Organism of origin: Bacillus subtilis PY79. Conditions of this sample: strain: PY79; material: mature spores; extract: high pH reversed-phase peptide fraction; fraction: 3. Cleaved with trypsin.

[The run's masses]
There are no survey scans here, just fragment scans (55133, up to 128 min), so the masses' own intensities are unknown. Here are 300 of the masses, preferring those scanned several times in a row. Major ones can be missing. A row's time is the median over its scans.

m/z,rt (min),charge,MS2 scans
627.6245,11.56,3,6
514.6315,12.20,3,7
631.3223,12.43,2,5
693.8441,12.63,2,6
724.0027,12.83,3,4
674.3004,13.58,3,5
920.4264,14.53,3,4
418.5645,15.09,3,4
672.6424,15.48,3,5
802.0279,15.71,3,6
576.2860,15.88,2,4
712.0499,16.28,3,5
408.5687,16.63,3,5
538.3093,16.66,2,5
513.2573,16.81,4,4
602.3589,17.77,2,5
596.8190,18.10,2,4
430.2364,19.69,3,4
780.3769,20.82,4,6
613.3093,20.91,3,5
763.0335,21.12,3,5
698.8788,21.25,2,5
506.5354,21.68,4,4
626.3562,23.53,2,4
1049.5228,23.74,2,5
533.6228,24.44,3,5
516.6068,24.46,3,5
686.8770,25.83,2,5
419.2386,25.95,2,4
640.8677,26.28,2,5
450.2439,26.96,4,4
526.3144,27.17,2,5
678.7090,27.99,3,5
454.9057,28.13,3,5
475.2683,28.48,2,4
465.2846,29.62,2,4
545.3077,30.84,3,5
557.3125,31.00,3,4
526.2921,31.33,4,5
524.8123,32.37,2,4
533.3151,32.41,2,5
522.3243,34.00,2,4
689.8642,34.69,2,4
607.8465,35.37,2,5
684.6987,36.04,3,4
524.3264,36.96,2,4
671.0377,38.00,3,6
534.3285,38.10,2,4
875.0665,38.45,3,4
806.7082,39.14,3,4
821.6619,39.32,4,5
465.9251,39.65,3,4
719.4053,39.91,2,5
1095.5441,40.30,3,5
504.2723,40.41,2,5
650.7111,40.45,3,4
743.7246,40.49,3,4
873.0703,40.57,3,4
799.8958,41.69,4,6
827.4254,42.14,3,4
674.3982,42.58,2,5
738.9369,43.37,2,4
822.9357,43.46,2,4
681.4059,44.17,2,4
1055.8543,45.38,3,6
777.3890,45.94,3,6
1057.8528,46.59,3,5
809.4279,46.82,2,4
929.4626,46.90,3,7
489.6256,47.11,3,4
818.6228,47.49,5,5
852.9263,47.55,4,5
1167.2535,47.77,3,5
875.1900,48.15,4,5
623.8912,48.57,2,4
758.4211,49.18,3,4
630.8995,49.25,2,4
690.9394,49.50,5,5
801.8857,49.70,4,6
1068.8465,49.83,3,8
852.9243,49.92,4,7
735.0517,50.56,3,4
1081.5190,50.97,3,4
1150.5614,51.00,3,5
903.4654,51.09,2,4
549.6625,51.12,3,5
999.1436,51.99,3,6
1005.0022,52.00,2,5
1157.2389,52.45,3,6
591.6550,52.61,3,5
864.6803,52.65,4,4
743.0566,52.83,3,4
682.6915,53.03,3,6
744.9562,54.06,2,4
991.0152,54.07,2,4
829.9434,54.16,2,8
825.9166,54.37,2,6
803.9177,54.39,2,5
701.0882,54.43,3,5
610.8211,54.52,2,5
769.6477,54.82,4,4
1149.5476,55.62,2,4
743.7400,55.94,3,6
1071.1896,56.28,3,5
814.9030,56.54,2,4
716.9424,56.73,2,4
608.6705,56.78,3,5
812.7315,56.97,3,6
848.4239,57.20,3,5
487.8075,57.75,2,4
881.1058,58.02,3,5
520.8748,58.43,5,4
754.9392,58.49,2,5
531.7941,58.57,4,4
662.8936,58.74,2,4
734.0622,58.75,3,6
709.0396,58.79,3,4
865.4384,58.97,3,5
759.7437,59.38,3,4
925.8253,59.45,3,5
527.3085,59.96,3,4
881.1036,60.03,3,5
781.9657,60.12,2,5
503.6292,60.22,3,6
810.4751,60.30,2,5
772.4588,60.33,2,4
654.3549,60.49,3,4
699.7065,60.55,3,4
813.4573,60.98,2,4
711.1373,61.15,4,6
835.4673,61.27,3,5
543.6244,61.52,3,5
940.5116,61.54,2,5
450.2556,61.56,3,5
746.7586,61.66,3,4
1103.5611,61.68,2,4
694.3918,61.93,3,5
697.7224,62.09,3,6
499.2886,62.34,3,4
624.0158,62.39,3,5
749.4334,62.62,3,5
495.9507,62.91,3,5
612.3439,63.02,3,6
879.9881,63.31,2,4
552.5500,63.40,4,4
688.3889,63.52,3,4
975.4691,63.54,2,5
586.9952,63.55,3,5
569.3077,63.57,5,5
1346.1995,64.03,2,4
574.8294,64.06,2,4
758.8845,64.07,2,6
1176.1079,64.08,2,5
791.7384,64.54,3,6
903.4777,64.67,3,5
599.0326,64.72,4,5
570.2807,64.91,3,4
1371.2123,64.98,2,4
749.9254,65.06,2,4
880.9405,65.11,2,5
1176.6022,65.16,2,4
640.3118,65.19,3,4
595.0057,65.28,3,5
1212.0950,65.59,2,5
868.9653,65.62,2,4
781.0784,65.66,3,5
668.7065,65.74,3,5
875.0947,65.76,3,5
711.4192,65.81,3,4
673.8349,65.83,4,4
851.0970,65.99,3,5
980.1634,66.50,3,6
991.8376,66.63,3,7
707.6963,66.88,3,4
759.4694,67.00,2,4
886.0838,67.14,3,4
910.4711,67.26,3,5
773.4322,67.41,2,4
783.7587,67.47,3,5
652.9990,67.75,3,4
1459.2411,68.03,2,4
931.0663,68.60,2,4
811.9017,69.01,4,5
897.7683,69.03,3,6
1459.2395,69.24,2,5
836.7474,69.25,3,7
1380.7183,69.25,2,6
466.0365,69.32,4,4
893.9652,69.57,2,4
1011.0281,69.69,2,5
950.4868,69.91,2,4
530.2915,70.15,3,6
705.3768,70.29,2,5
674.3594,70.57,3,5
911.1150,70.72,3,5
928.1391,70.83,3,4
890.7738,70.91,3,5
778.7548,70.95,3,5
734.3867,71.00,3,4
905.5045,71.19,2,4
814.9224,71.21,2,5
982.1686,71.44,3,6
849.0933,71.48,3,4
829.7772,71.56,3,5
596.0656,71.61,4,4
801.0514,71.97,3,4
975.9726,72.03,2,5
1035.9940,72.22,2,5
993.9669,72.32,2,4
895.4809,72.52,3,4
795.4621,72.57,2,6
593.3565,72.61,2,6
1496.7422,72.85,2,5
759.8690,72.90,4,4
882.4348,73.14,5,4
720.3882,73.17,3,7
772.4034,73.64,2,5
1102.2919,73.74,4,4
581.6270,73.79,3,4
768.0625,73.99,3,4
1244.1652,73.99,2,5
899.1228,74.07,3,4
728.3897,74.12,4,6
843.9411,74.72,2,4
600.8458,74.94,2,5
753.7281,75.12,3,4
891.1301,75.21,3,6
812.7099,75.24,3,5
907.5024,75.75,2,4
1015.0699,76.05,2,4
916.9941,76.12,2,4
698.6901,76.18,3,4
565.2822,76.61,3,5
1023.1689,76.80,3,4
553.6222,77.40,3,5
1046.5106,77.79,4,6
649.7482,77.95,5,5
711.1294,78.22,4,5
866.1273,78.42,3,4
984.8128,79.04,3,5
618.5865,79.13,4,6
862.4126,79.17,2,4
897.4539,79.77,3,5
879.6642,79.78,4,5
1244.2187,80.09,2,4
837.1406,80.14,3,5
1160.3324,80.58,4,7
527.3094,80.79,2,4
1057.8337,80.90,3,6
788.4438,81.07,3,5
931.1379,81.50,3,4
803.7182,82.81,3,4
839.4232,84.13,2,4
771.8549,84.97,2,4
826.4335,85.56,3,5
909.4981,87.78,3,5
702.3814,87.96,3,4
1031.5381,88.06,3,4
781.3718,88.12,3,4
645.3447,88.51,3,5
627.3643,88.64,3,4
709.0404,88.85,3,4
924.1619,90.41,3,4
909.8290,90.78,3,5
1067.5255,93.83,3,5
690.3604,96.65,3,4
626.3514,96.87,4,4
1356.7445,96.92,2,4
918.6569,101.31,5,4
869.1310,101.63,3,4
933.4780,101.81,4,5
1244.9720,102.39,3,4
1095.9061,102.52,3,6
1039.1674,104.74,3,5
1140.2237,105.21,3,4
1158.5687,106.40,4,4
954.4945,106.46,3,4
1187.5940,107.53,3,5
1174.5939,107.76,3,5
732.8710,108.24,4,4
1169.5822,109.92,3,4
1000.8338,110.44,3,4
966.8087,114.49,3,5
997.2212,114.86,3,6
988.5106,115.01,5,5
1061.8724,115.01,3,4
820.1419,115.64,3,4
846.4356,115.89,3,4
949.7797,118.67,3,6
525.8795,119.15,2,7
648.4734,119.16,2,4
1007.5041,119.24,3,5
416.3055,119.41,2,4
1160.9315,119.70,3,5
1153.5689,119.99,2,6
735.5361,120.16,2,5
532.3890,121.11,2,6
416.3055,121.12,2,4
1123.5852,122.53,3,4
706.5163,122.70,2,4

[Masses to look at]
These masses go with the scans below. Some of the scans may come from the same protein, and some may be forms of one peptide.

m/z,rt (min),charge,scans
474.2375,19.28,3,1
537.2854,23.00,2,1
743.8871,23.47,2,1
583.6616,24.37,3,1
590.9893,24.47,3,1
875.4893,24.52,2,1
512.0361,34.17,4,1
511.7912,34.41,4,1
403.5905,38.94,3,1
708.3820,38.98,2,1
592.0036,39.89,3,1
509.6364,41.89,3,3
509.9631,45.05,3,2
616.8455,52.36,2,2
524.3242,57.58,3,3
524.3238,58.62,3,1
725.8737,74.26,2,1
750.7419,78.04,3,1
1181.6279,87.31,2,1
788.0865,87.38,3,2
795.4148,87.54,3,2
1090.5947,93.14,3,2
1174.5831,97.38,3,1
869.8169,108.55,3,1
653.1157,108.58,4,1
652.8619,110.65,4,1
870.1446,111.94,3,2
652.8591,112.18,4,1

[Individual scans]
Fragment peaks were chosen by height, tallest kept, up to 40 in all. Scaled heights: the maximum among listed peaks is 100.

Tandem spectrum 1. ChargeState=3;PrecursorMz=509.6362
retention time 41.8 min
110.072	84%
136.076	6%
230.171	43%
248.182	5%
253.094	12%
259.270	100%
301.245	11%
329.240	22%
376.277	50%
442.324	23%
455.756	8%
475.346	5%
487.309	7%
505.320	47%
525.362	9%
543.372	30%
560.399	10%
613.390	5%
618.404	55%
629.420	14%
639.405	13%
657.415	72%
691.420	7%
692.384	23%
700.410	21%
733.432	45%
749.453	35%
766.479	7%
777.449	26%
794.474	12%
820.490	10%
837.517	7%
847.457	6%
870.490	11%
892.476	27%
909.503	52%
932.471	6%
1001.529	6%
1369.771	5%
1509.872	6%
Putative peptide: (tmt)-VLTNHDLEK(tmt)
Probability: 99%
Protein: Beta-ketoacyl-[acyl-carrier-protein] synthase III 1 (fabHA, O34746)
Matched peaks: {"imm. H": 110.072, "intact tag": 230.171, "internal-HD": 253.094, "a(1)": 301.245, "b(1)": 329.240, "y(1)": 376.277, "b(2)": 442.324, "y(2)-H2O": 487.309, "y(2)": 505.320, "b(3)-H2O": 525.362, "b(3)": 543.372, "y(3)": 618.404, "a(4)": 629.420, "b(4)-H2O": 639.405, "b(4)": 657.415, "y(4)": 733.432, "a(5)": 766.479, "b(5)-NH3": 777.449, "b(5)": 794.474, "y(5)": 870.490, "b(6)-NH3": 892.476, "b(6)": 909.503}

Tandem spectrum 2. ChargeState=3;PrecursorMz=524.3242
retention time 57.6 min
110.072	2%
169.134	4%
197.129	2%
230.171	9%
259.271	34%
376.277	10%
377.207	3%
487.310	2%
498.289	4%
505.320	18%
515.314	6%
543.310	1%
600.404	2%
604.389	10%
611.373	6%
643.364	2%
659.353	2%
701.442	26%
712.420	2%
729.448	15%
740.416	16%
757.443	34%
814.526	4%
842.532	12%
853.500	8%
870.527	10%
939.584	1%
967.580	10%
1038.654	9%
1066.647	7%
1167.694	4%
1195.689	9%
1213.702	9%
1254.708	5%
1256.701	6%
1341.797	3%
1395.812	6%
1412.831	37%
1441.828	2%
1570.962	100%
Putative peptide: (tmt)-ERLELPVEK(tmt)
Probability: 98%
Protein: Beta-ketoacyl-[acyl-carrier-protein] synthase III 1 (fabHA, O34746)
Matched peaks: {"internal-PV-CO": 169.134, "internal-PV": 197.129, "intact tag": 230.171, "y(1)": 376.277, "y(2)-H2O": 487.310, "b(2)-NH3": 498.289, "y(2)": 505.320, "b(2)": 515.314, "a(3)": 600.404, "y(3)": 604.389, "b(3)-NH3": 611.373, "y(4)": 701.442, "a(4)": 729.448, "b(4)-NH3": 740.416, "b(4)": 757.443, "y(5)": 814.526, "a(5)": 842.532, "b(5)-NH3": 853.500, "b(5)": 870.527, "a(6)": 939.584, "b(6)": 967.580, "a(7)": 1038.654, "b(7)": 1066.647, "a(8)": 1167.694, "b(8)": 1195.689, "precursor": 1570.962}

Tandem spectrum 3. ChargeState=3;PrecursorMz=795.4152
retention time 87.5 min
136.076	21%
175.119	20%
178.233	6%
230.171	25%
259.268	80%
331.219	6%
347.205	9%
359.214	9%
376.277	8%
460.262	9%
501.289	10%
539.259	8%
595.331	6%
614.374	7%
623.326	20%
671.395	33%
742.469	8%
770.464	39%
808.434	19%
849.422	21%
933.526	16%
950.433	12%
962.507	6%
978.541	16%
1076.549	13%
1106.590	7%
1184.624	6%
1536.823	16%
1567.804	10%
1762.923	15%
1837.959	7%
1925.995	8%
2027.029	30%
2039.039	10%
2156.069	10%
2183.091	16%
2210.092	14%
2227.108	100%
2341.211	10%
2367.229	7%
Putative peptide: unidentified

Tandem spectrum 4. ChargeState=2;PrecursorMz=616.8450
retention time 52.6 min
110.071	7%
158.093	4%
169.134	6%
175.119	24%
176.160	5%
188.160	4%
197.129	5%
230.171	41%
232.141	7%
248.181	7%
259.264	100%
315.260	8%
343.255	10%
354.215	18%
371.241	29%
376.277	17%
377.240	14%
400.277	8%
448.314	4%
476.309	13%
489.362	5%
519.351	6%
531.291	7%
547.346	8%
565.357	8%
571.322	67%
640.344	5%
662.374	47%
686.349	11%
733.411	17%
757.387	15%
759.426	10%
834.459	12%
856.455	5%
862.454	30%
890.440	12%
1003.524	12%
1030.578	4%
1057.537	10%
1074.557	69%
Putative peptide: (tmt)-FVPEGIEGR
Probability: 90%
Protein: Inosine-5'-monophosphate dehydrogenase (guaB, P21879)
Matched peaks: {"y(1)-NH3": 158.093, "y(1)": 175.119, "intact tag": 230.171, "y(2)": 232.141, "b(1)": 377.240, "a(2)": 448.314, "b(2)": 476.309, "y(5)": 531.291, "y(7)": 757.387, "b(5)": 759.426, "y(8)": 856.455}

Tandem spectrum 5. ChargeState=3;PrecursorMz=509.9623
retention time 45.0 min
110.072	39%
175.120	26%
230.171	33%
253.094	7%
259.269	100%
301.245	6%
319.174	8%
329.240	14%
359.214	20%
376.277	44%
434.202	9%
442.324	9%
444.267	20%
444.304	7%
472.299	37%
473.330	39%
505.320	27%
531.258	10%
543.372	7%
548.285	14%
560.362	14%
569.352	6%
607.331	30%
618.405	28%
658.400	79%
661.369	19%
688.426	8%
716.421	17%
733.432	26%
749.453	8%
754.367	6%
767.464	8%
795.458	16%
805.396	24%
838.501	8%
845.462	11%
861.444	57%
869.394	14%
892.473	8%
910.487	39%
Compared with scan 1, this peptide measures about 0.98 Da heavier. The peaks in common include scan 1's b(1), b(2), b(3), y(1), y(2), y(3) and y(4). Shifted by that mass: that scan's b(4) to 658.400, b(5) to 795.458, b(6) to 910.487.
Putative peptide: (tmt)-VLTN(deam)HDLEK(tmt)
Probability: 99%
Protein: Beta-ketoacyl-[acyl-carrier-protein] synthase III 1 (fabHA, O34746)
Matched peaks: {"imm. H": 110.072, "intact tag": 230.171, "a(1)": 301.245, "b(1)": 329.240, "y(1)": 376.277, "b(2)": 442.324, "y(2)": 505.320, "b(3)": 543.372, "y(3)": 618.405, "b(4)": 658.400, "y(4)": 733.432, "a(5)": 767.464, "b(5)": 795.458, "b(6)-H2O": 892.473, "b(6)": 910.487}

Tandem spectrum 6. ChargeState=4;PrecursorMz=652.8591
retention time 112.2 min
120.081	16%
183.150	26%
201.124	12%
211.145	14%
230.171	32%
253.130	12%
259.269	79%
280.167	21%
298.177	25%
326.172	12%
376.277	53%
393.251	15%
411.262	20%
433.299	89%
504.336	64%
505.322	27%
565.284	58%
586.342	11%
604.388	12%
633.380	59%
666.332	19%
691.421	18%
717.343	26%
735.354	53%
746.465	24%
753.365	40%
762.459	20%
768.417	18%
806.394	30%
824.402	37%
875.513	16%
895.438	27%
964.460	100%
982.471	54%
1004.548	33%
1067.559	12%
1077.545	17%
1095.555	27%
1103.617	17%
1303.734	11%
Putative peptide: (tmt)-YGN(deam)TSAASIPISLVEELEAGK(tmt)
Probability: 95%
Protein: Beta-ketoacyl-[acyl-carrier-protein] synthase III 1 (fabHA, O34746)
Matched peaks: {"internal-IP-CO": 183.150, "internal-SI": 201.124, "internal-IP": 211.145, "intact tag": 230.171, "internal-SIP-H2O": 280.167, "internal-SIP": 298.177, "y(1)": 376.277, "internal-SIPI": 411.262, "y(2)": 433.299, "y(3)": 504.336, "b(3)": 565.284, "y(4)": 633.380, "b(4)": 666.332, "b(5)-H2O": 735.354, "y(5)": 746.465, "b(5)": 753.365, "b(6)-H2O": 806.394, "b(6)": 824.402, "y(6)": 875.513, "b(7)": 895.438, "b(8)-H2O": 964.460, "b(8)": 982.471, "y(7)": 1004.548, "a(9)": 1067.559, "b(9)-H2O": 1077.545, "b(9)": 1095.555, "y(8)": 1103.617, "y(10)": 1303.734}

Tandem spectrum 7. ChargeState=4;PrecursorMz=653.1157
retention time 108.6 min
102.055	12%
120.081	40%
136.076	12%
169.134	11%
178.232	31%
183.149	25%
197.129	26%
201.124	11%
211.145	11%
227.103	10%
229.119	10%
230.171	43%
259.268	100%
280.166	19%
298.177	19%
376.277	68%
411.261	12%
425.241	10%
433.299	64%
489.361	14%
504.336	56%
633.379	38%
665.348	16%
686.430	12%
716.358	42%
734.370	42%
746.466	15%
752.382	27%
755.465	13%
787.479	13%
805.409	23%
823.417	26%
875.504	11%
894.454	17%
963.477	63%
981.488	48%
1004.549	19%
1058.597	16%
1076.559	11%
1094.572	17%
Putative peptide: (tmt)-YGNTSAASIPISLVEELEAGK(tmt) selected as M+2
Probability: 99%
Protein: Beta-ketoacyl-[acyl-carrier-protein] synthase III 1 (fabHA, O34746)
Matched peaks: {"imm. E": 102.055, "imm. Y": 136.076, "internal-IP-CO": 183.149, "internal-SI": 201.124, "internal-IP": 211.145, "internal-VE": 229.119, "intact tag": 230.171, "internal-SIP-H2O": 280.166, "internal-SIP": 298.177, "y(1)": 376.277, "internal-SIPI": 411.261, "y(2)": 433.299, "y(3)": 504.336, "y(4)": 633.379, "b(4)": 665.348, "b(5)-H2O": 734.370, "y(5)": 746.466, "b(5)": 752.382, "b(6)-H2O": 805.409, "b(6)": 823.417, "y(6)": 875.504, "b(7)": 894.454, "b(8)-H2O": 963.477, "b(8)": 981.488, "y(7)": 1004.549, "b(9)-H2O": 1076.559, "b(9)": 1094.572}

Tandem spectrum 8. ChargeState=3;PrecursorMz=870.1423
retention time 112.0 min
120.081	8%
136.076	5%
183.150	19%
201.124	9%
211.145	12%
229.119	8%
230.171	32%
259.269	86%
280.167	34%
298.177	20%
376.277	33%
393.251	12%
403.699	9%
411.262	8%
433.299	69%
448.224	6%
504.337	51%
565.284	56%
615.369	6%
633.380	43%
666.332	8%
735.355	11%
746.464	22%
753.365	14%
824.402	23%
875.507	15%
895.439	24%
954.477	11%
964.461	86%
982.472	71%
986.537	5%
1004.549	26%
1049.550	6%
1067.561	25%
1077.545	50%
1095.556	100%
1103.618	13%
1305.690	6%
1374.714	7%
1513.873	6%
The same neutral mass as scan 6, at another charge and at about the same time. The peaks in common include that scan's y(1), y(2), y(3), y(4), y(5), y(6), y(7) and y(8).
Putative peptide: (tmt)-YGN(deam)TSAASIPISLVEELEAGK(tmt)
Probability: 95%
Protein: Beta-ketoacyl-[acyl-carrier-protein] synthase III 1 (fabHA, O34746)
Matched peaks: {"imm. Y": 136.076, "internal-IP-CO": 183.150, "internal-SI": 201.124, "internal-IP": 211.145, "internal-VE": 229.119, "intact tag": 230.171, "internal-SIP-H2O": 280.167, "internal-SIP": 298.177, "y(1)": 376.277, "internal-SIPI": 411.262, "y(2)": 433.299, "y(3)": 504.337, "b(3)": 565.284, "y(4)-H2O": 615.369, "y(4)": 633.380, "b(4)": 666.332, "b(5)-H2O": 735.355, "y(5)": 746.464, "b(5)": 753.365, "b(6)": 824.402, "y(6)": 875.507, "b(7)": 895.439, "a(8)": 954.477, "b(8)-H2O": 964.461, "b(8)": 982.472, "y(7)-H2O": 986.537, "y(7)": 1004.549, "a(9)": 1067.561, "b(9)-H2O": 1077.545, "b(9)": 1095.556, "y(8)": 1103.618, "b(11)": 1305.690, "b(12)-H2O": 1374.714, "y(12)": 1513.873}

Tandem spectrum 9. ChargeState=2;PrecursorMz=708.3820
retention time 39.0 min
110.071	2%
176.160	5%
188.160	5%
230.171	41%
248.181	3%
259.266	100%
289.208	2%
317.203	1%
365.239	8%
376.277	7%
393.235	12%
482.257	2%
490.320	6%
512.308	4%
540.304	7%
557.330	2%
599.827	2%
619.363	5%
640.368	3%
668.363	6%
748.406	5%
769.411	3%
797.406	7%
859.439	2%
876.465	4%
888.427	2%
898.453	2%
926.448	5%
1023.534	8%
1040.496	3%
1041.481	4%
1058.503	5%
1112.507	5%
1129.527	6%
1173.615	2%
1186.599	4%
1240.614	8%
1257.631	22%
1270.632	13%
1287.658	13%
Putative peptide: (tmt)-YFQEENK(tmt)
Probability: 99%
Protein: Inosine-5'-monophosphate dehydrogenase (guaB, P21879)
Matched peaks: {"intact tag": 230.171, "a(1)": 365.239, "y(1)": 376.277, "b(1)": 393.235, "y(2)": 490.320, "a(2)": 512.308, "b(2)": 540.304, "y(3)": 619.363, "a(3)": 640.368, "b(3)": 668.363, "y(4)": 748.406, "a(4)": 769.411, "b(4)": 797.406, "y(5)-NH3": 859.439, "y(5)": 876.465, "a(5)": 898.453, "b(5)": 926.448, "y(6)": 1023.534, "b(6)": 1040.496}

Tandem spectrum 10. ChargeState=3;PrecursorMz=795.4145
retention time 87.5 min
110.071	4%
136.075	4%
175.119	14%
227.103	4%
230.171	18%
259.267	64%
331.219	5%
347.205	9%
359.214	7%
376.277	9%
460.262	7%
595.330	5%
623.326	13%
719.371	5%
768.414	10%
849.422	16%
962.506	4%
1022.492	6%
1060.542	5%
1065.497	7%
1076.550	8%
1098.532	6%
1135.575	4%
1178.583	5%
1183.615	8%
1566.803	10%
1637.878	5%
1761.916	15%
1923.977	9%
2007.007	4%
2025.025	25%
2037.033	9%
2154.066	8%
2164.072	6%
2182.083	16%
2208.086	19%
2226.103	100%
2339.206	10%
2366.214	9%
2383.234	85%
Putative peptide: unknown

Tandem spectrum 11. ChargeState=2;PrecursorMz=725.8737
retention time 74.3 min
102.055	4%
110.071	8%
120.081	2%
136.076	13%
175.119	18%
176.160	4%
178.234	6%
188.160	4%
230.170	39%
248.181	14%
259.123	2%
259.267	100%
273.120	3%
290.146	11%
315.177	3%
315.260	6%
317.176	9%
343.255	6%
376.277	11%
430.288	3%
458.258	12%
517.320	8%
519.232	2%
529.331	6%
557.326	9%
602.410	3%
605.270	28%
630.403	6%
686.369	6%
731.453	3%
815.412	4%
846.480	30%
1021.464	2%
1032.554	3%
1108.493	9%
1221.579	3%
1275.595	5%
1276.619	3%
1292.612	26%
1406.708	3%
Putative peptide: (tmt)-LSSITDWEDR
Probability: 99%
Protein: Beta-ketoacyl-[acyl-carrier-protein] synthase III 1 (fabHA, O34746)
Matched peaks: {"imm. E": 102.055, "y(1)": 175.119, "intact tag": 230.170, "y(2)-NH3": 273.120, "y(2)": 290.146, "a(1)": 315.260, "b(1)": 343.255, "b(2)": 430.288, "b(3)": 517.320, "a(4)": 602.410, "y(4)": 605.270, "b(4)": 630.403, "b(5)": 731.453, "b(6)": 846.480, "y(8)": 1021.464, "b(7)": 1032.554, "y(9)": 1108.493, "b(9)": 1276.619}

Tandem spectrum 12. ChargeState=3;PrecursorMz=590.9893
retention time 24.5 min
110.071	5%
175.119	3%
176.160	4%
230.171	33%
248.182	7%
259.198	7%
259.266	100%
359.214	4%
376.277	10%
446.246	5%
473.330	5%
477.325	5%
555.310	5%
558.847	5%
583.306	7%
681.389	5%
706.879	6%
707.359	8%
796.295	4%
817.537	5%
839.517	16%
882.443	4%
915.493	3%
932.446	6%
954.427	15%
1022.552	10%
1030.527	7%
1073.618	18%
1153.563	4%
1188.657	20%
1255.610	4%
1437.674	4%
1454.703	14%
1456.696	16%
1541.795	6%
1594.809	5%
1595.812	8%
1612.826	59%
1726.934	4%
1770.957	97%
Putative peptide: (tmt)-ESHPHDVQITK(tmt) with a sodium ion in place of a proton (+21.982 Da) (unlocalised)
Probability: 90%
Protein: Inosine-5'-monophosphate dehydrogenase (guaB, P21879)
Matched peaks: {"imm. H": 110.071, "intact tag": 230.171, "b(1)": 359.214, "y(1)": 376.277, "b(2)": 446.246, "y(2)": 477.325, "a(3)": 555.310, "b(3)": 583.306, "y(10)(2+)": 706.879, "y(5)": 817.537, "b(6)": 954.427, "y(8)": 1188.657, "precursor": 1770.957}

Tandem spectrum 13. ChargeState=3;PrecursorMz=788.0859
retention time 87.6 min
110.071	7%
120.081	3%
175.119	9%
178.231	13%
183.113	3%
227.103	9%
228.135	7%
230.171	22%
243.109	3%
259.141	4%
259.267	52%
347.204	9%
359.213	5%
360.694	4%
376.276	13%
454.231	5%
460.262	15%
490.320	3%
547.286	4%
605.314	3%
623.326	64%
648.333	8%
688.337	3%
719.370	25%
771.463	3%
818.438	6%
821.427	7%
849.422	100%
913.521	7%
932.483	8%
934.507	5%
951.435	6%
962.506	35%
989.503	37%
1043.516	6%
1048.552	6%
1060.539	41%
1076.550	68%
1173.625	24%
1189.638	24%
Putative peptide: (tmt)-ETYPELNIIAGNVATAEATR
Probability: 99%
Protein: Inosine-5'-monophosphate dehydrogenase (guaB, P21879)
Matched peaks: {"y(1)": 175.119, "internal-PE": 227.103, "internal-LN": 228.135, "intact tag": 230.171, "internal-AGN": 243.109, "y(2)-NH3": 259.141, "y(3)": 347.204, "b(1)": 359.213, "internal-PELN": 454.231, "b(2)": 460.262, "y(5)": 547.286, "b(3)-H2O": 605.314, "b(3)": 623.326, "y(6)": 648.333, "y(7)": 719.370, "y(8)": 818.438, "a(5)": 821.427, "b(5)": 849.422, "y(9)": 932.483, "a(6)": 934.507, "b(6)": 962.506, "y(10)": 989.503, "y(11)-NH3": 1043.516, "a(7)": 1048.552, "y(11)": 1060.539, "b(7)": 1076.550, "y(12)": 1173.625, "b(8)": 1189.638}

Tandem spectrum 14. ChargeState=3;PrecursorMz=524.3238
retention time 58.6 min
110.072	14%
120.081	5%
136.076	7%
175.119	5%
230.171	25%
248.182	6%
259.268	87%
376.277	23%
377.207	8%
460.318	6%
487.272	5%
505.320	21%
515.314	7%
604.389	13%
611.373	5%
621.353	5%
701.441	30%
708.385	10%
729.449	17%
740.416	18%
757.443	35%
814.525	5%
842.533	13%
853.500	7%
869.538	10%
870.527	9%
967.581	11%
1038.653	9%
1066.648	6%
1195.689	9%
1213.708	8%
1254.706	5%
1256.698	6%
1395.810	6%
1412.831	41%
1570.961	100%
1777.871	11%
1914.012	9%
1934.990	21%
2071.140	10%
The same precursor as scan 2. Recurring here: scan 2's b(6), b(7), b(8), y(1), y(2), y(3), y(4) and y(5).
Putative peptide: (tmt)-ERLELPVEK(tmt)
Probability: 98%
Protein: Beta-ketoacyl-[acyl-carrier-protein] synthase III 1 (fabHA, O34746)
Matched peaks: {"intact tag": 230.171, "y(1)": 376.277, "y(2)": 505.320, "b(2)": 515.314, "y(3)": 604.389, "b(3)-NH3": 611.373, "y(4)": 701.441, "a(4)": 729.449, "b(4)-NH3": 740.416, "b(4)": 757.443, "y(5)": 814.525, "a(5)": 842.533, "b(5)-NH3": 853.500, "b(5)": 870.527, "b(6)": 967.581, "a(7)": 1038.653, "b(7)": 1066.648, "b(8)": 1195.689, "precursor": 1570.961}

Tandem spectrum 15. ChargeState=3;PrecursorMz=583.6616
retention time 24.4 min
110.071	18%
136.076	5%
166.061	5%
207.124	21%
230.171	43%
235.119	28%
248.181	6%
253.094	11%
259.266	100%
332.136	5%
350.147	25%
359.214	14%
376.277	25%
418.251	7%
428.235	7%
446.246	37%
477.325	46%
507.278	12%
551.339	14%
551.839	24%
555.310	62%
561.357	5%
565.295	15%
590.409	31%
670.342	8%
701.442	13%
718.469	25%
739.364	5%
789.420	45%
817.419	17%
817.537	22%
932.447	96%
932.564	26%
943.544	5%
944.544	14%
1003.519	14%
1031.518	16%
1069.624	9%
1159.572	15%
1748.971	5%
Compared with scan 12, the neutral mass is about 21.98 Da lighter. Recurring here: scan 12's b(1), b(2), y(1), y(2) and y(5). Shifted by that mass: scan 12's b(6) to 932.447.
Putative peptide: (tmt)-ESHPHDVQITK(tmt)
Probability: 99%
Protein: Inosine-5'-monophosphate dehydrogenase (guaB, P21879)
Matched peaks: {"imm. H": 110.071, "internal-HP-CO": 207.124, "intact tag": 230.171, "internal-HP": 235.119, "internal-HD": 253.094, "internal-PHD": 350.147, "b(1)": 359.214, "y(1)": 376.277, "a(2)": 418.251, "b(2)-H2O": 428.235, "b(2)": 446.246, "y(2)": 477.325, "a(3)": 555.310, "b(3)-H2O": 565.295, "y(3)": 590.409, "y(4)-NH3": 701.442, "y(4)": 718.469, "a(5)": 789.420, "b(5)": 817.419, "y(5)": 817.537, "b(6)": 932.447, "y(6)": 932.564, "a(7)": 1003.519, "b(7)": 1031.518, "y(7)": 1069.624, "b(8)": 1159.572, "precursor": 1748.971}

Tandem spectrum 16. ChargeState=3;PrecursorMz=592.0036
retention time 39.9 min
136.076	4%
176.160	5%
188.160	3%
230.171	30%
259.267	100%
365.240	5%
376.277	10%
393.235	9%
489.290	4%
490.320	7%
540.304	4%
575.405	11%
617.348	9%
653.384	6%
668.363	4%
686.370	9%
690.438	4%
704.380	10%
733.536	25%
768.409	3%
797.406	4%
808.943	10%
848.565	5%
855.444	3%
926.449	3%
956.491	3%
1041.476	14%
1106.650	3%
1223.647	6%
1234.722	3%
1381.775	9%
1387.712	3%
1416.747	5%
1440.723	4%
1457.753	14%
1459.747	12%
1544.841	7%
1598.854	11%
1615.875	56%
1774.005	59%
Compared with scan 9, the neutral mass is about 358.24 Da heavier. The peaks in common include scan 9's b(1), b(2), b(3), b(4), b(5) and y(1). Moved by the same mass: that scan's y(2) to 848.565 (y(3) here), y(4) to 1106.650 (y(5) here), y(6) to 1381.775 (y(7) here).
Putative peptide: (tmt)-YFQEEN(deam)K(tmt)K(tmt)
Probability: 99%
Protein: Inosine-5'-monophosphate dehydrogenase (guaB, P21879)
Matched peaks: {"imm. Y": 136.076, "intact tag": 230.171, "a(1)": 365.240, "y(1)": 376.277, "b(1)": 393.235, "b(2)": 540.304, "b(3)": 668.363, "y(2)": 733.536, "b(4)": 797.406, "y(3)": 848.565, "b(5)": 926.449, "b(6)": 1041.476, "y(5)": 1106.650, "y(7)": 1381.775, "precursor": 1774.005}

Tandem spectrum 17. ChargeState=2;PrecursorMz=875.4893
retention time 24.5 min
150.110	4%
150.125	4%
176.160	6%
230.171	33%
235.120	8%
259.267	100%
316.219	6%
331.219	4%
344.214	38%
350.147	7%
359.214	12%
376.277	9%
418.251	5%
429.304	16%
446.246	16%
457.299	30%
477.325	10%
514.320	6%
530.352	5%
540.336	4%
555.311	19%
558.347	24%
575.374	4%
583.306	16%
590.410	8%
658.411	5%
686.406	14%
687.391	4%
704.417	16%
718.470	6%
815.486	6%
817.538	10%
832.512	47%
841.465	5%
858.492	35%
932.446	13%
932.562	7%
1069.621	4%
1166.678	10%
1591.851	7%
Putative peptide: (tmt)-ESHPHDVQITK(tmt) selected as M+1
Probability: 99%
Protein: Inosine-5'-monophosphate dehydrogenase (guaB, P21879)
Matched peaks: {"intact tag": 230.171, "a(1)": 331.219, "internal-PHD": 350.147, "b(1)": 359.214, "y(1)": 376.277, "a(2)": 418.251, "b(2)": 446.246, "y(2)": 477.325, "a(3)": 555.311, "b(3)": 583.306, "y(3)": 590.410, "y(4)": 718.470, "y(5)": 817.538, "b(6)": 932.446, "y(6)": 932.562, "y(7)": 1069.621, "y(8)": 1166.678}

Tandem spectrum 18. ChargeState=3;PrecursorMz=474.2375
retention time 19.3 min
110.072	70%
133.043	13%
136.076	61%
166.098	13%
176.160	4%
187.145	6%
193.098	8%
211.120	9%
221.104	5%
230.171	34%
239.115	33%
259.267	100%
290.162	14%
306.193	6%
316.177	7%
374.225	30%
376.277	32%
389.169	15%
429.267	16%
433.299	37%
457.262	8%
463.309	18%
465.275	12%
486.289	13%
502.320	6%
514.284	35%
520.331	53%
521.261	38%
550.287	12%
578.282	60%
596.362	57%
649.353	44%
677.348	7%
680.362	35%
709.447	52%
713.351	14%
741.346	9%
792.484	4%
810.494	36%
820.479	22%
Putative peptide: (tmt)-SGM(ox)GYC(cam)GSK(tmt)
Probability: 99%
Protein: Inosine-5'-monophosphate dehydrogenase (guaB, P21879)
Matched peaks: {"imm. C(cam)": 133.043, "imm. Y": 136.076, "intact tag": 230.171, "b(2)": 374.225, "y(1)": 376.277, "b(3)-CH4SO": 457.262, "y(2)": 463.309, "y(3)-H2O": 502.320, "b(4)-CH4SO": 514.284, "y(3)": 520.331, "b(3)": 521.261, "a(4)": 550.287, "b(4)": 578.282, "b(5)-CH4SO": 677.348, "y(4)": 680.362, "a(5)": 713.351, "b(5)": 741.346}

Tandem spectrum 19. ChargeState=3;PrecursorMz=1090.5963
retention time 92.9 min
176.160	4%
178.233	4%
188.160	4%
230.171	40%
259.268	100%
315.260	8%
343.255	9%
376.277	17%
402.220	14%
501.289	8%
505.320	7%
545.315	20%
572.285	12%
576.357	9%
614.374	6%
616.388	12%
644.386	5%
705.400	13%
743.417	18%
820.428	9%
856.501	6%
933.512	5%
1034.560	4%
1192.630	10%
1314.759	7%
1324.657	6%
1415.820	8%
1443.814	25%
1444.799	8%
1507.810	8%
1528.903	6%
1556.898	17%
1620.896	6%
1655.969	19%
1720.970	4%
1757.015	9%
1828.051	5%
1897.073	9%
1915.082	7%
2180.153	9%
Putative peptide: (tmt)-ISDVM(ox)TK(tmt)EELVTASVGTTLDEAEK(tmt)
Probability: 99%
Protein: Inosine-5'-monophosphate dehydrogenase (guaB, P21879)
Matched peaks: {"intact tag": 230.171, "a(1)": 315.260, "b(1)": 343.255, "y(1)": 376.277, "y(2)": 505.320, "b(3)": 545.315, "y(3)": 576.357, "a(4)": 616.388, "b(4)": 644.386, "y(4)": 705.400, "y(5)": 820.428, "y(6)": 933.512, "y(7)": 1034.560, "y(9)": 1192.630, "b(9)-CH4SO": 1443.814, "b(9)": 1507.810, "b(10)-CH4SO": 1556.898, "b(10)": 1620.896, "b(11)-CH4SO": 1655.969, "b(12)-CH4SO": 1757.015, "b(13)-CH4SO": 1828.051, "b(14)-CH4SO": 1915.082}

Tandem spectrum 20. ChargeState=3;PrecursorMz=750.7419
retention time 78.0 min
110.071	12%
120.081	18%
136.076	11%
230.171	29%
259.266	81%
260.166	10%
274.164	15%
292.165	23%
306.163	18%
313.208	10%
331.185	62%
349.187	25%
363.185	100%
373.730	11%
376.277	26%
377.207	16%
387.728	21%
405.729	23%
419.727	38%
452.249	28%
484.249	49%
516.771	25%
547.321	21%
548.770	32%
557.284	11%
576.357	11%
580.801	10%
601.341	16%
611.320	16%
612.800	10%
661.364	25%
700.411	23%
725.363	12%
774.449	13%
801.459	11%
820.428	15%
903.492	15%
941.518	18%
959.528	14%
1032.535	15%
Relative to scan 19, this peptide measures about 1019.56 Da lighter. Shared peaks include scan 19's y(1), y(3) and y(5). Moved by the same mass: scan 19's b(10) to 601.341 (b(3) here).
Putative peptide: (tmt)-EELVTASVGTTLDEAEK(tmt)
Probability: 90%
Protein: Inosine-5'-monophosphate dehydrogenase (guaB, P21879)
Matched peaks: {"intact tag": 230.171, "y(1)": 376.277, "y(3)": 576.357, "b(3)": 601.341, "b(4)": 700.411, "b(5)": 801.459, "y(5)": 820.428, "b(7)-H2O": 941.518, "b(7)": 959.528}

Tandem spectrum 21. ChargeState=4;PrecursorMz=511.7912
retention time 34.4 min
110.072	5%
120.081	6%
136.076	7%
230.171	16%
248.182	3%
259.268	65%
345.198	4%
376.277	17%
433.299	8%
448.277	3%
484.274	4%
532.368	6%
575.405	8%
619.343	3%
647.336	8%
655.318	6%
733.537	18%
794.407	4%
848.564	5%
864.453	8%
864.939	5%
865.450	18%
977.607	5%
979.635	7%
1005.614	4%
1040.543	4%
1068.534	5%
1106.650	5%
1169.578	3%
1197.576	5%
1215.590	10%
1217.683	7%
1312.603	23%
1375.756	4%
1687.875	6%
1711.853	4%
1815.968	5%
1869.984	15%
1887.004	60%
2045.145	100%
Putative peptide: (tmt)-DRYFQEENK(tmt)K(tmt)
Probability: 99%
Protein: Inosine-5'-monophosphate dehydrogenase (guaB, P21879)
Matched peaks: {"imm. F": 120.081, "imm. Y": 136.076, "intact tag": 230.171, "b(1)": 345.198, "y(1)": 376.277, "b(2)-NH3": 484.274, "b(3)-NH3": 647.336, "y(2)": 733.537, "b(4)-NH3": 794.407, "a(6)": 1040.543, "b(6)": 1068.534, "a(7)": 1169.578, "b(7)": 1197.576}

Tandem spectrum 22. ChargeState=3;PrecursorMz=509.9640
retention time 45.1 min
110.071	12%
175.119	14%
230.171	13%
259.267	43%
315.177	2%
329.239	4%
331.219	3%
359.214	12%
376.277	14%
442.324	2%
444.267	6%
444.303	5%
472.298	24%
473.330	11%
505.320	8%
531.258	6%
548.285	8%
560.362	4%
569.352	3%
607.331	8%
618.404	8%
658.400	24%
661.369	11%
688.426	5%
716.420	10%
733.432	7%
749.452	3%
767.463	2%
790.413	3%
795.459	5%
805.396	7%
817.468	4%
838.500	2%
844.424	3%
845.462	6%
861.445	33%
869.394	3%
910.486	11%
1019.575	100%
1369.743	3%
Same precursor as scan 5 and at about the same time. Recurring here: scan 5's b(2), b(4), b(5), b(6), y(1), y(2), y(3) and y(4).
Putative peptide: (tmt)-VLTN(deam)HDLEK(tmt)
Probability: 98%
Protein: Beta-ketoacyl-[acyl-carrier-protein] synthase III 1 (fabHA, O34746)
Matched peaks: {"imm. H": 110.071, "intact tag": 230.171, "b(1)": 329.239, "y(1)": 376.277, "b(2)": 442.324, "y(2)": 505.320, "y(3)": 618.404, "b(4)": 658.400, "y(4)": 733.432, "a(5)": 767.463, "b(5)": 795.459, "b(6)": 910.486}

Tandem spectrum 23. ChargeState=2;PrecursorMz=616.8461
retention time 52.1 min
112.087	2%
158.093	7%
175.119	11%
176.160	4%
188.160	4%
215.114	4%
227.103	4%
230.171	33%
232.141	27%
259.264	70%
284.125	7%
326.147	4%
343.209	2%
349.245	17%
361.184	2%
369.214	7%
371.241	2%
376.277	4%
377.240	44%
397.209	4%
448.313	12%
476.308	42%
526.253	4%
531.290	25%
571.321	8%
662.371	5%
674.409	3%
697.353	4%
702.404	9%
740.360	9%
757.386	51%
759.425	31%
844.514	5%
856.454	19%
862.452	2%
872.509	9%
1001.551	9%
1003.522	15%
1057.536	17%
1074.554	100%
The same precursor as scan 4. Recurring here: that scan's b(1), b(2), b(5), y(1), y(2), y(5), y(7) and y(8).
Putative peptide: (tmt)-FVPEGIEGR
Probability: 99%
Protein: Inosine-5'-monophosphate dehydrogenase (guaB, P21879)
Matched peaks: {"imm. R-NH3": 112.087, "y(1)-NH3": 158.093, "y(1)": 175.119, "y(2)-NH3": 215.114, "internal-PE": 227.103, "intact tag": 230.171, "y(2)": 232.141, "internal-PEG": 284.125, "a(1)": 349.245, "y(3)": 361.184, "b(1)": 377.240, "internal-PEGI": 397.209, "a(2)": 448.313, "b(2)": 476.308, "internal-PEGIE": 526.253, "y(5)": 531.290, "a(4)": 674.409, "b(4)": 702.404, "y(7)-NH3": 740.360, "y(7)": 757.386, "b(5)": 759.425, "a(6)": 844.514, "y(8)": 856.454, "b(6)": 872.509, "b(7)": 1001.551}

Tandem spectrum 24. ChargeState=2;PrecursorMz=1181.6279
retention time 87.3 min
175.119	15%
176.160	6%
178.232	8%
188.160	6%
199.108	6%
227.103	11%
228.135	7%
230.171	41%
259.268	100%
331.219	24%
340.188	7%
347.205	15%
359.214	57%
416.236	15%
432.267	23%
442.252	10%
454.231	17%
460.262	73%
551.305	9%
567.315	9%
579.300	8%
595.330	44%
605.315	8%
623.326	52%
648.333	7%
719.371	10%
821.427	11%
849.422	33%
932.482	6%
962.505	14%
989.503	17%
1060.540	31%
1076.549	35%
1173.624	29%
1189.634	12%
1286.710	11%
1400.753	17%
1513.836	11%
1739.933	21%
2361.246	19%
The same neutral mass as scan 13, in a different charge state and at about the same time. Recurring here: scan 13's y(1), y(3), y(6), y(7), y(9), y(10), y(11) and y(12).
Putative peptide: (tmt)-ETYPELNIIAGNVATAEATR
Probability: 99%
Protein: Inosine-5'-monophosphate dehydrogenase (guaB, P21879)
Matched peaks: {"y(1)": 175.119, "internal-PE-CO": 199.108, "internal-PE": 227.103, "internal-LN": 228.135, "intact tag": 230.171, "a(1)": 331.219, "internal-PEL": 340.188, "y(3)": 347.205, "b(1)": 359.214, "a(2)": 432.267, "b(2)-H2O": 442.252, "internal-PELN": 454.231, "b(2)": 460.262, "internal-PELNI": 567.315, "a(3)": 595.330, "b(3)-H2O": 605.315, "b(3)": 623.326, "y(6)": 648.333, "y(7)": 719.371, "a(5)": 821.427, "b(5)": 849.422, "y(9)": 932.482, "b(6)": 962.505, "y(10)": 989.503, "y(11)": 1060.540, "b(7)": 1076.549, "y(12)": 1173.624, "b(8)": 1189.634, "y(13)": 1286.710, "y(14)": 1400.753, "y(15)": 1513.836, "y(17)": 1739.933}

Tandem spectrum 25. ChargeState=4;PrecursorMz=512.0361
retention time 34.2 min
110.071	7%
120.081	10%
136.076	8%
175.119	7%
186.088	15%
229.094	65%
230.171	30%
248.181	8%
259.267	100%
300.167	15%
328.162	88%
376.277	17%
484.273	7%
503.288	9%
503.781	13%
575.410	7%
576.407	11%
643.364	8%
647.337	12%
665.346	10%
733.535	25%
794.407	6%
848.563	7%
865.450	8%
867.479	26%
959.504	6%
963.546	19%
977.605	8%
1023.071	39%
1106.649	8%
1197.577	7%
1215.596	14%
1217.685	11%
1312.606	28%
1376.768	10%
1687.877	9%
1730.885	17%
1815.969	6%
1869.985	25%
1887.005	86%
Compared with scan 21, the neutral mass is about 0.98 Da heavier. Recurring here: scan 21's b(7), y(1) and y(2).
Putative peptide: (tmt)-DRYFQEEN(deam)K(tmt)K(tmt)
Probability: 99%
Protein: Inosine-5'-monophosphate dehydrogenase (guaB, P21879)
Matched peaks: {"imm. F": 120.081, "imm. Y": 136.076, "intact tag": 230.171, "y(1)": 376.277, "b(2)-NH3": 484.273, "b(3)-NH3": 647.337, "y(2)": 733.535, "b(4)-NH3": 794.407, "y(3)": 848.563, "y(4)": 977.605, "precursor(2+)": 1023.071, "y(5)": 1106.649, "b(7)": 1197.577, "y(6)-NH3": 1217.685, "b(8)": 1312.606}

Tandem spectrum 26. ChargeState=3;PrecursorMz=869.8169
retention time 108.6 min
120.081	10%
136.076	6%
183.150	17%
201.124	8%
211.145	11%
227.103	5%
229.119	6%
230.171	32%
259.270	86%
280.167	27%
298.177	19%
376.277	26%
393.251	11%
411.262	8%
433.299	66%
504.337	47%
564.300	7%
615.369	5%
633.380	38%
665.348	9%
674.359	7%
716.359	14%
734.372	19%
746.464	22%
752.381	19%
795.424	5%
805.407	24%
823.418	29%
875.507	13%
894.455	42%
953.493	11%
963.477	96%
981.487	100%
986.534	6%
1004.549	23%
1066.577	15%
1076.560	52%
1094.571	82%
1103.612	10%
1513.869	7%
Compared with scan 8, this peptide measures about 0.98 Da lighter. Shared peaks include that scan's y(2), y(3), y(4), y(5), y(6), y(7), y(8) and y(12). Moved by the same mass: that scan's b(3) to 564.300, b(4) to 665.348, b(5) to 752.381, b(6) to 823.418, b(7) to 894.455.
Putative peptide: (tmt)-YGNTSAASIPISLVEELEAGK(tmt)
Probability: 99%
Protein: Beta-ketoacyl-[acyl-carrier-protein] synthase III 1 (fabHA, O34746)
Matched peaks: {"imm. Y": 136.076, "internal-IP-CO": 183.150, "internal-SI": 201.124, "internal-IP": 211.145, "internal-VE": 229.119, "intact tag": 230.171, "internal-SIP-H2O": 280.167, "internal-SIP": 298.177, "y(1)": 376.277, "internal-SIPI": 411.262, "y(2)": 433.299, "y(3)": 504.337, "b(3)": 564.300, "y(4)-H2O": 615.369, "y(4)": 633.380, "b(4)": 665.348, "b(5)-H2O": 734.372, "y(5)": 746.464, "b(5)": 752.381, "a(6)": 795.424, "b(6)-H2O": 805.407, "b(6)": 823.418, "y(6)": 875.507, "b(7)": 894.455, "a(8)": 953.493, "b(8)-H2O": 963.477, "b(8)": 981.487, "y(7)-H2O": 986.534, "y(7)": 1004.549, "a(9)": 1066.577, "b(9)-H2O": 1076.560, "b(9)": 1094.571, "y(8)": 1103.612, "y(12)": 1513.869}

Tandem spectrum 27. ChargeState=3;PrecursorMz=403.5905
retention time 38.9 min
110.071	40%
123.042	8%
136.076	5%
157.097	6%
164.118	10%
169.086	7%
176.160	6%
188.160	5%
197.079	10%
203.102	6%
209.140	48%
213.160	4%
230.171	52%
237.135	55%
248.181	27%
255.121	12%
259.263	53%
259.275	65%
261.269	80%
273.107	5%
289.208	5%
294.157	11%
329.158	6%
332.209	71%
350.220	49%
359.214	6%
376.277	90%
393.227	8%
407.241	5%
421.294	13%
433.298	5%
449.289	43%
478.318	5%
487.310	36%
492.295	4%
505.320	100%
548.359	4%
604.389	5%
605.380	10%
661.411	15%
Putative peptide: HVLVVGVEK(tmt)
Probability: 99%
Protein: Beta-ketoacyl-[acyl-carrier-protein] synthase III 1 (fabHA, O34746)
Matched peaks: {"imm. H": 110.071, "internal-VG": 157.097, "a(2)": 209.140, "internal-VL": 213.160, "intact tag": 230.171, "b(2)": 237.135, "b(3)-H2O": 332.209, "b(3)": 350.220, "y(1)": 376.277, "a(4)": 421.294, "b(4)": 449.289, "y(2)-H2O": 487.310, "y(2)": 505.320, "b(5)": 548.359, "y(3)": 604.389, "b(6)": 605.380, "y(4)": 661.411}

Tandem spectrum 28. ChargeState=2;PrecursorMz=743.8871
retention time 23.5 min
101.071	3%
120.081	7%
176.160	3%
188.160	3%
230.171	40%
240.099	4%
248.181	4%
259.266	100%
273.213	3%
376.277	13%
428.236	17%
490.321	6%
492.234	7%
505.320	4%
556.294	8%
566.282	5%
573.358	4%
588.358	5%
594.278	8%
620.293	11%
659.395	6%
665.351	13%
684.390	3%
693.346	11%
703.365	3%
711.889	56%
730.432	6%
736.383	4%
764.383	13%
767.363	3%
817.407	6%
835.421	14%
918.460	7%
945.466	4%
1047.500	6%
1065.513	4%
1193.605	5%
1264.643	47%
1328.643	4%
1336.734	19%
Putative peptide: (tmt)-GM(diox)GSVAAM(ox)EK(tmt)
Probability: 40%
Protein: Inosine-5'-monophosphate dehydrogenase (guaB, P21879), if the peptide is right
Matched peaks: {"intact tag": 230.171, "y(1)": 376.277, "y(2)": 505.320, "a(4)": 566.282, "y(3)-CH4SO": 588.358, "b(4)": 594.278, "y(4)-CH4SO": 659.395, "a(5)": 665.351, "b(5)": 693.346, "precursor-CH4SO(2+)": 711.889, "y(5)-CH4SO": 730.432, "b(6)": 764.383, "b(7)-H2O": 817.407, "b(7)": 835.421, "b(8)-CH4SO": 918.460, "b(9)-CH4SO": 1047.500}

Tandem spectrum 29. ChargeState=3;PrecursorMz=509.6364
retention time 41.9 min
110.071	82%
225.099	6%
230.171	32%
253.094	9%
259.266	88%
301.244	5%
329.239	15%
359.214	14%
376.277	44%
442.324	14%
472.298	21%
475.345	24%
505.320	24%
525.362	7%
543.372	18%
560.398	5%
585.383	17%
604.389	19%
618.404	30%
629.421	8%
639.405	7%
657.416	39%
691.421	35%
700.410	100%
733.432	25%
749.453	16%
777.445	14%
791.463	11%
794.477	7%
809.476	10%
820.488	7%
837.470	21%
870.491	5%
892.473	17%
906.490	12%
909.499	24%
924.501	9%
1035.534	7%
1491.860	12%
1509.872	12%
The same precursor as scan 1 and at about the same time. Recurring here: that scan's b(4), b(5), b(6), y(1), y(2), y(3), y(4) and y(5).
Putative peptide: (tmt)-VLTNHDLEK(tmt)
Probability: 99%
Protein: Beta-ketoacyl-[acyl-carrier-protein] synthase III 1 (fabHA, O34746)
Matched peaks: {"imm. H": 110.071, "internal-HD-CO": 225.099, "intact tag": 230.171, "internal-HD": 253.094, "a(1)": 301.244, "b(1)": 329.239, "y(1)": 376.277, "b(2)": 442.324, "y(2)": 505.320, "b(3)-H2O": 525.362, "b(3)": 543.372, "y(3)": 618.404, "a(4)": 629.421, "b(4)-H2O": 639.405, "b(4)": 657.416, "y(4)": 733.432, "b(5)-NH3": 777.445, "b(5)": 794.477, "y(5)": 870.491, "b(6)-NH3": 892.473, "b(6)": 909.499}

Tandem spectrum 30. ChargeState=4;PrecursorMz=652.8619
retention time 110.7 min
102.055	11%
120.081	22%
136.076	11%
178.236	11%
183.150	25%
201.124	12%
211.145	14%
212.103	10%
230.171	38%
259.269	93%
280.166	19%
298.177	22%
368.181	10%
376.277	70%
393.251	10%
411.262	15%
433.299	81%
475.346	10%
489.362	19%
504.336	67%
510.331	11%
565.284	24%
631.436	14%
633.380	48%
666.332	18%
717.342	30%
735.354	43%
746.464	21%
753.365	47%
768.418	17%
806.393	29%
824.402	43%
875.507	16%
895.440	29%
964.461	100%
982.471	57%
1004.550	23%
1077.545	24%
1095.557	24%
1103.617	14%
Same precursor as scan 6, but 2 min earlier. Recurring here: that scan's y(1), y(2), y(3), y(4), y(5), y(6), y(7) and y(8).
Putative peptide: (tmt)-YGN(deam)TSAASIPISLVEELEAGK(tmt)
Probability: 95%
Protein: Beta-ketoacyl-[acyl-carrier-protein] synthase III 1 (fabHA, O34746)
Matched peaks: {"imm. E": 102.055, "imm. Y": 136.076, "internal-IP-CO": 183.150, "internal-SI": 201.124, "internal-IP": 211.145, "intact tag": 230.171, "internal-SIP-H2O": 280.166, "internal-SIP": 298.177, "y(1)": 376.277, "internal-SIPI": 411.262, "y(2)": 433.299, "y(3)": 504.336, "internal-PISLV": 510.331, "b(3)": 565.284, "y(4)": 633.380, "b(4)": 666.332, "b(5)-H2O": 735.354, "y(5)": 746.464, "b(5)": 753.365, "b(6)-H2O": 806.393, "b(6)": 824.402, "y(6)": 875.507, "b(7)": 895.440, "b(8)-H2O": 964.461, "b(8)": 982.471, "y(7)": 1004.550, "b(9)-H2O": 1077.545, "b(9)": 1095.557, "y(8)": 1103.617}

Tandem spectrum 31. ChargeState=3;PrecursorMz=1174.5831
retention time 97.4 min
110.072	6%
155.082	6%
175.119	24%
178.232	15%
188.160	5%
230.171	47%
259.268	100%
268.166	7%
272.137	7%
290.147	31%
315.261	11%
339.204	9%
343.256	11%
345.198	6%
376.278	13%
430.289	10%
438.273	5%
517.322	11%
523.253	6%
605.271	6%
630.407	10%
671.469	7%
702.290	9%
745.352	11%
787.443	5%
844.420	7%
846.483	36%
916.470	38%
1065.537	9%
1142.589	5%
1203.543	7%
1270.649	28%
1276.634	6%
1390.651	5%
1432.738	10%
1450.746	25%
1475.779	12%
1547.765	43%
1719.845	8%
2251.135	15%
Putative peptide: (tmt)-LSSITDWEDRN(deam)TAVLFGDGAGAAVVGPVSDDR selected as M+1
Probability: 90%
Protein: Beta-ketoacyl-[acyl-carrier-protein] synthase III 1 (fabHA, O34746)
Matched peaks: {"internal-GP": 155.082, "y(1)": 175.119, "intact tag": 230.171, "y(2)-H2O": 272.137, "y(2)": 290.147, "a(1)": 315.261, "b(1)": 343.256, "b(2)": 430.289, "b(3)": 517.322, "b(4)": 630.407, "y(7)": 745.352, "y(8)": 844.420, "b(6)": 846.483, "y(12)": 1142.589, "y(14)": 1270.649, "b(9)": 1276.634, "b(10)": 1432.738, "b(11)": 1547.765, "b(13)": 1719.845, "b(18)": 2251.135}

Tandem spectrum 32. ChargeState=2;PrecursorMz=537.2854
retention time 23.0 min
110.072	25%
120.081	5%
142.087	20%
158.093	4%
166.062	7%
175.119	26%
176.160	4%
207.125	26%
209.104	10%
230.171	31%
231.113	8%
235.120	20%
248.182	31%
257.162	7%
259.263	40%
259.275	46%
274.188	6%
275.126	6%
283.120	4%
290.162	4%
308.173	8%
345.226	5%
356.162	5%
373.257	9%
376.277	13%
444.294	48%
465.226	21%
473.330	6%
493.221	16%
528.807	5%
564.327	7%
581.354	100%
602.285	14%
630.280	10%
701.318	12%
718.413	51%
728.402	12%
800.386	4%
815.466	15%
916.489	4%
Putative peptide: unassigned

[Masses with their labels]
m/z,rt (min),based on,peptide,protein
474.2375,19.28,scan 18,(tmt)-SGM(ox)GYC(cam)GSK(tmt),guaB
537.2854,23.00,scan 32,not assigned,-
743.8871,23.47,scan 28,(tmt)-GM(diox)GSVAAM(ox)EK(tmt) (only a guess),"guaB, if the peptide is right"
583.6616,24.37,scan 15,(tmt)-ESHPHDVQITK(tmt),guaB
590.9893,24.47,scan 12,(tmt)-ESHPHDVQITK(tmt) + a sodium ion in place of a proton (+21.982 Da) (site open),guaB
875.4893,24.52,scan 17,(tmt)-ESHPHDVQITK(tmt) selected as M+1,guaB
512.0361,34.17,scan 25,(tmt)-DRYFQEEN(deam)K(tmt)K(tmt),guaB
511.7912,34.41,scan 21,(tmt)-DRYFQEENK(tmt)K(tmt),guaB
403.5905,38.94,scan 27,HVLVVGVEK(tmt),fabHA
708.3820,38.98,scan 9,(tmt)-YFQEENK(tmt),guaB
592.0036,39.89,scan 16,(tmt)-YFQEEN(deam)K(tmt)K(tmt),guaB
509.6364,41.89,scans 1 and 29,(tmt)-VLTNHDLEK(tmt),fabHA
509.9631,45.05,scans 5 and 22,(tmt)-VLTN(deam)HDLEK(tmt),fabHA
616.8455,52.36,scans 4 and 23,(tmt)-FVPEGIEGR,guaB
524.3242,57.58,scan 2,(tmt)-ERLELPVEK(tmt),fabHA
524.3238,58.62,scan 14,(tmt)-ERLELPVEK(tmt),fabHA
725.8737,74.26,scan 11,(tmt)-LSSITDWEDR,fabHA
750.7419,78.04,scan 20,(tmt)-EELVTASVGTTLDEAEK(tmt),guaB
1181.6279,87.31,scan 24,(tmt)-ETYPELNIIAGNVATAEATR,guaB
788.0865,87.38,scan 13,(tmt)-ETYPELNIIAGNVATAEATR,guaB
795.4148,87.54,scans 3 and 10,not assigned,-
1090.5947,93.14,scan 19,(tmt)-ISDVM(ox)TK(tmt)EELVTASVGTTLDEAEK(tmt),guaB
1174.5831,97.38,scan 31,(tmt)-LSSITDWEDRN(deam)TAVLFGDGAGAAVVGPVSDDR selected as M+1,fabHA
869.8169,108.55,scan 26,(tmt)-YGNTSAASIPISLVEELEAGK(tmt),fabHA
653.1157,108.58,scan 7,(tmt)-YGNTSAASIPISLVEELEAGK(tmt) selected as M+2,fabHA
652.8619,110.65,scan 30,(tmt)-YGN(deam)TSAASIPISLVEELEAGK(tmt),fabHA
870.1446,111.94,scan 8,(tmt)-YGN(deam)TSAASIPISLVEELEAGK(tmt),fabHA
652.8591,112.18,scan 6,(tmt)-YGN(deam)TSAASIPISLVEELEAGK(tmt),fabHA

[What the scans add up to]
- Scans 1, 2, 5, 6, 7, 8, 11, 14, 22, 26, 27, 29, 30 and 31: 6 peptides of Beta-ketoacyl-[acyl-carrier-protein] synthase III 1 (fabHA, O34746). These scans cover residues 16-24, 133-173, 249-257 and 265-285 of its 312 residues.
- Scans 4, 9, 12, 13, 15, 16, 17, 18, 19, 20, 21, 23, 24 and 25: 9 peptides of Inosine-5'-monophosphate dehydrogenase (guaB, P21879). These scans cover residues 153-176, 269-288, 403-421, 441-449 and 470-480 of its 488 residues. Scan 28 may belong here too.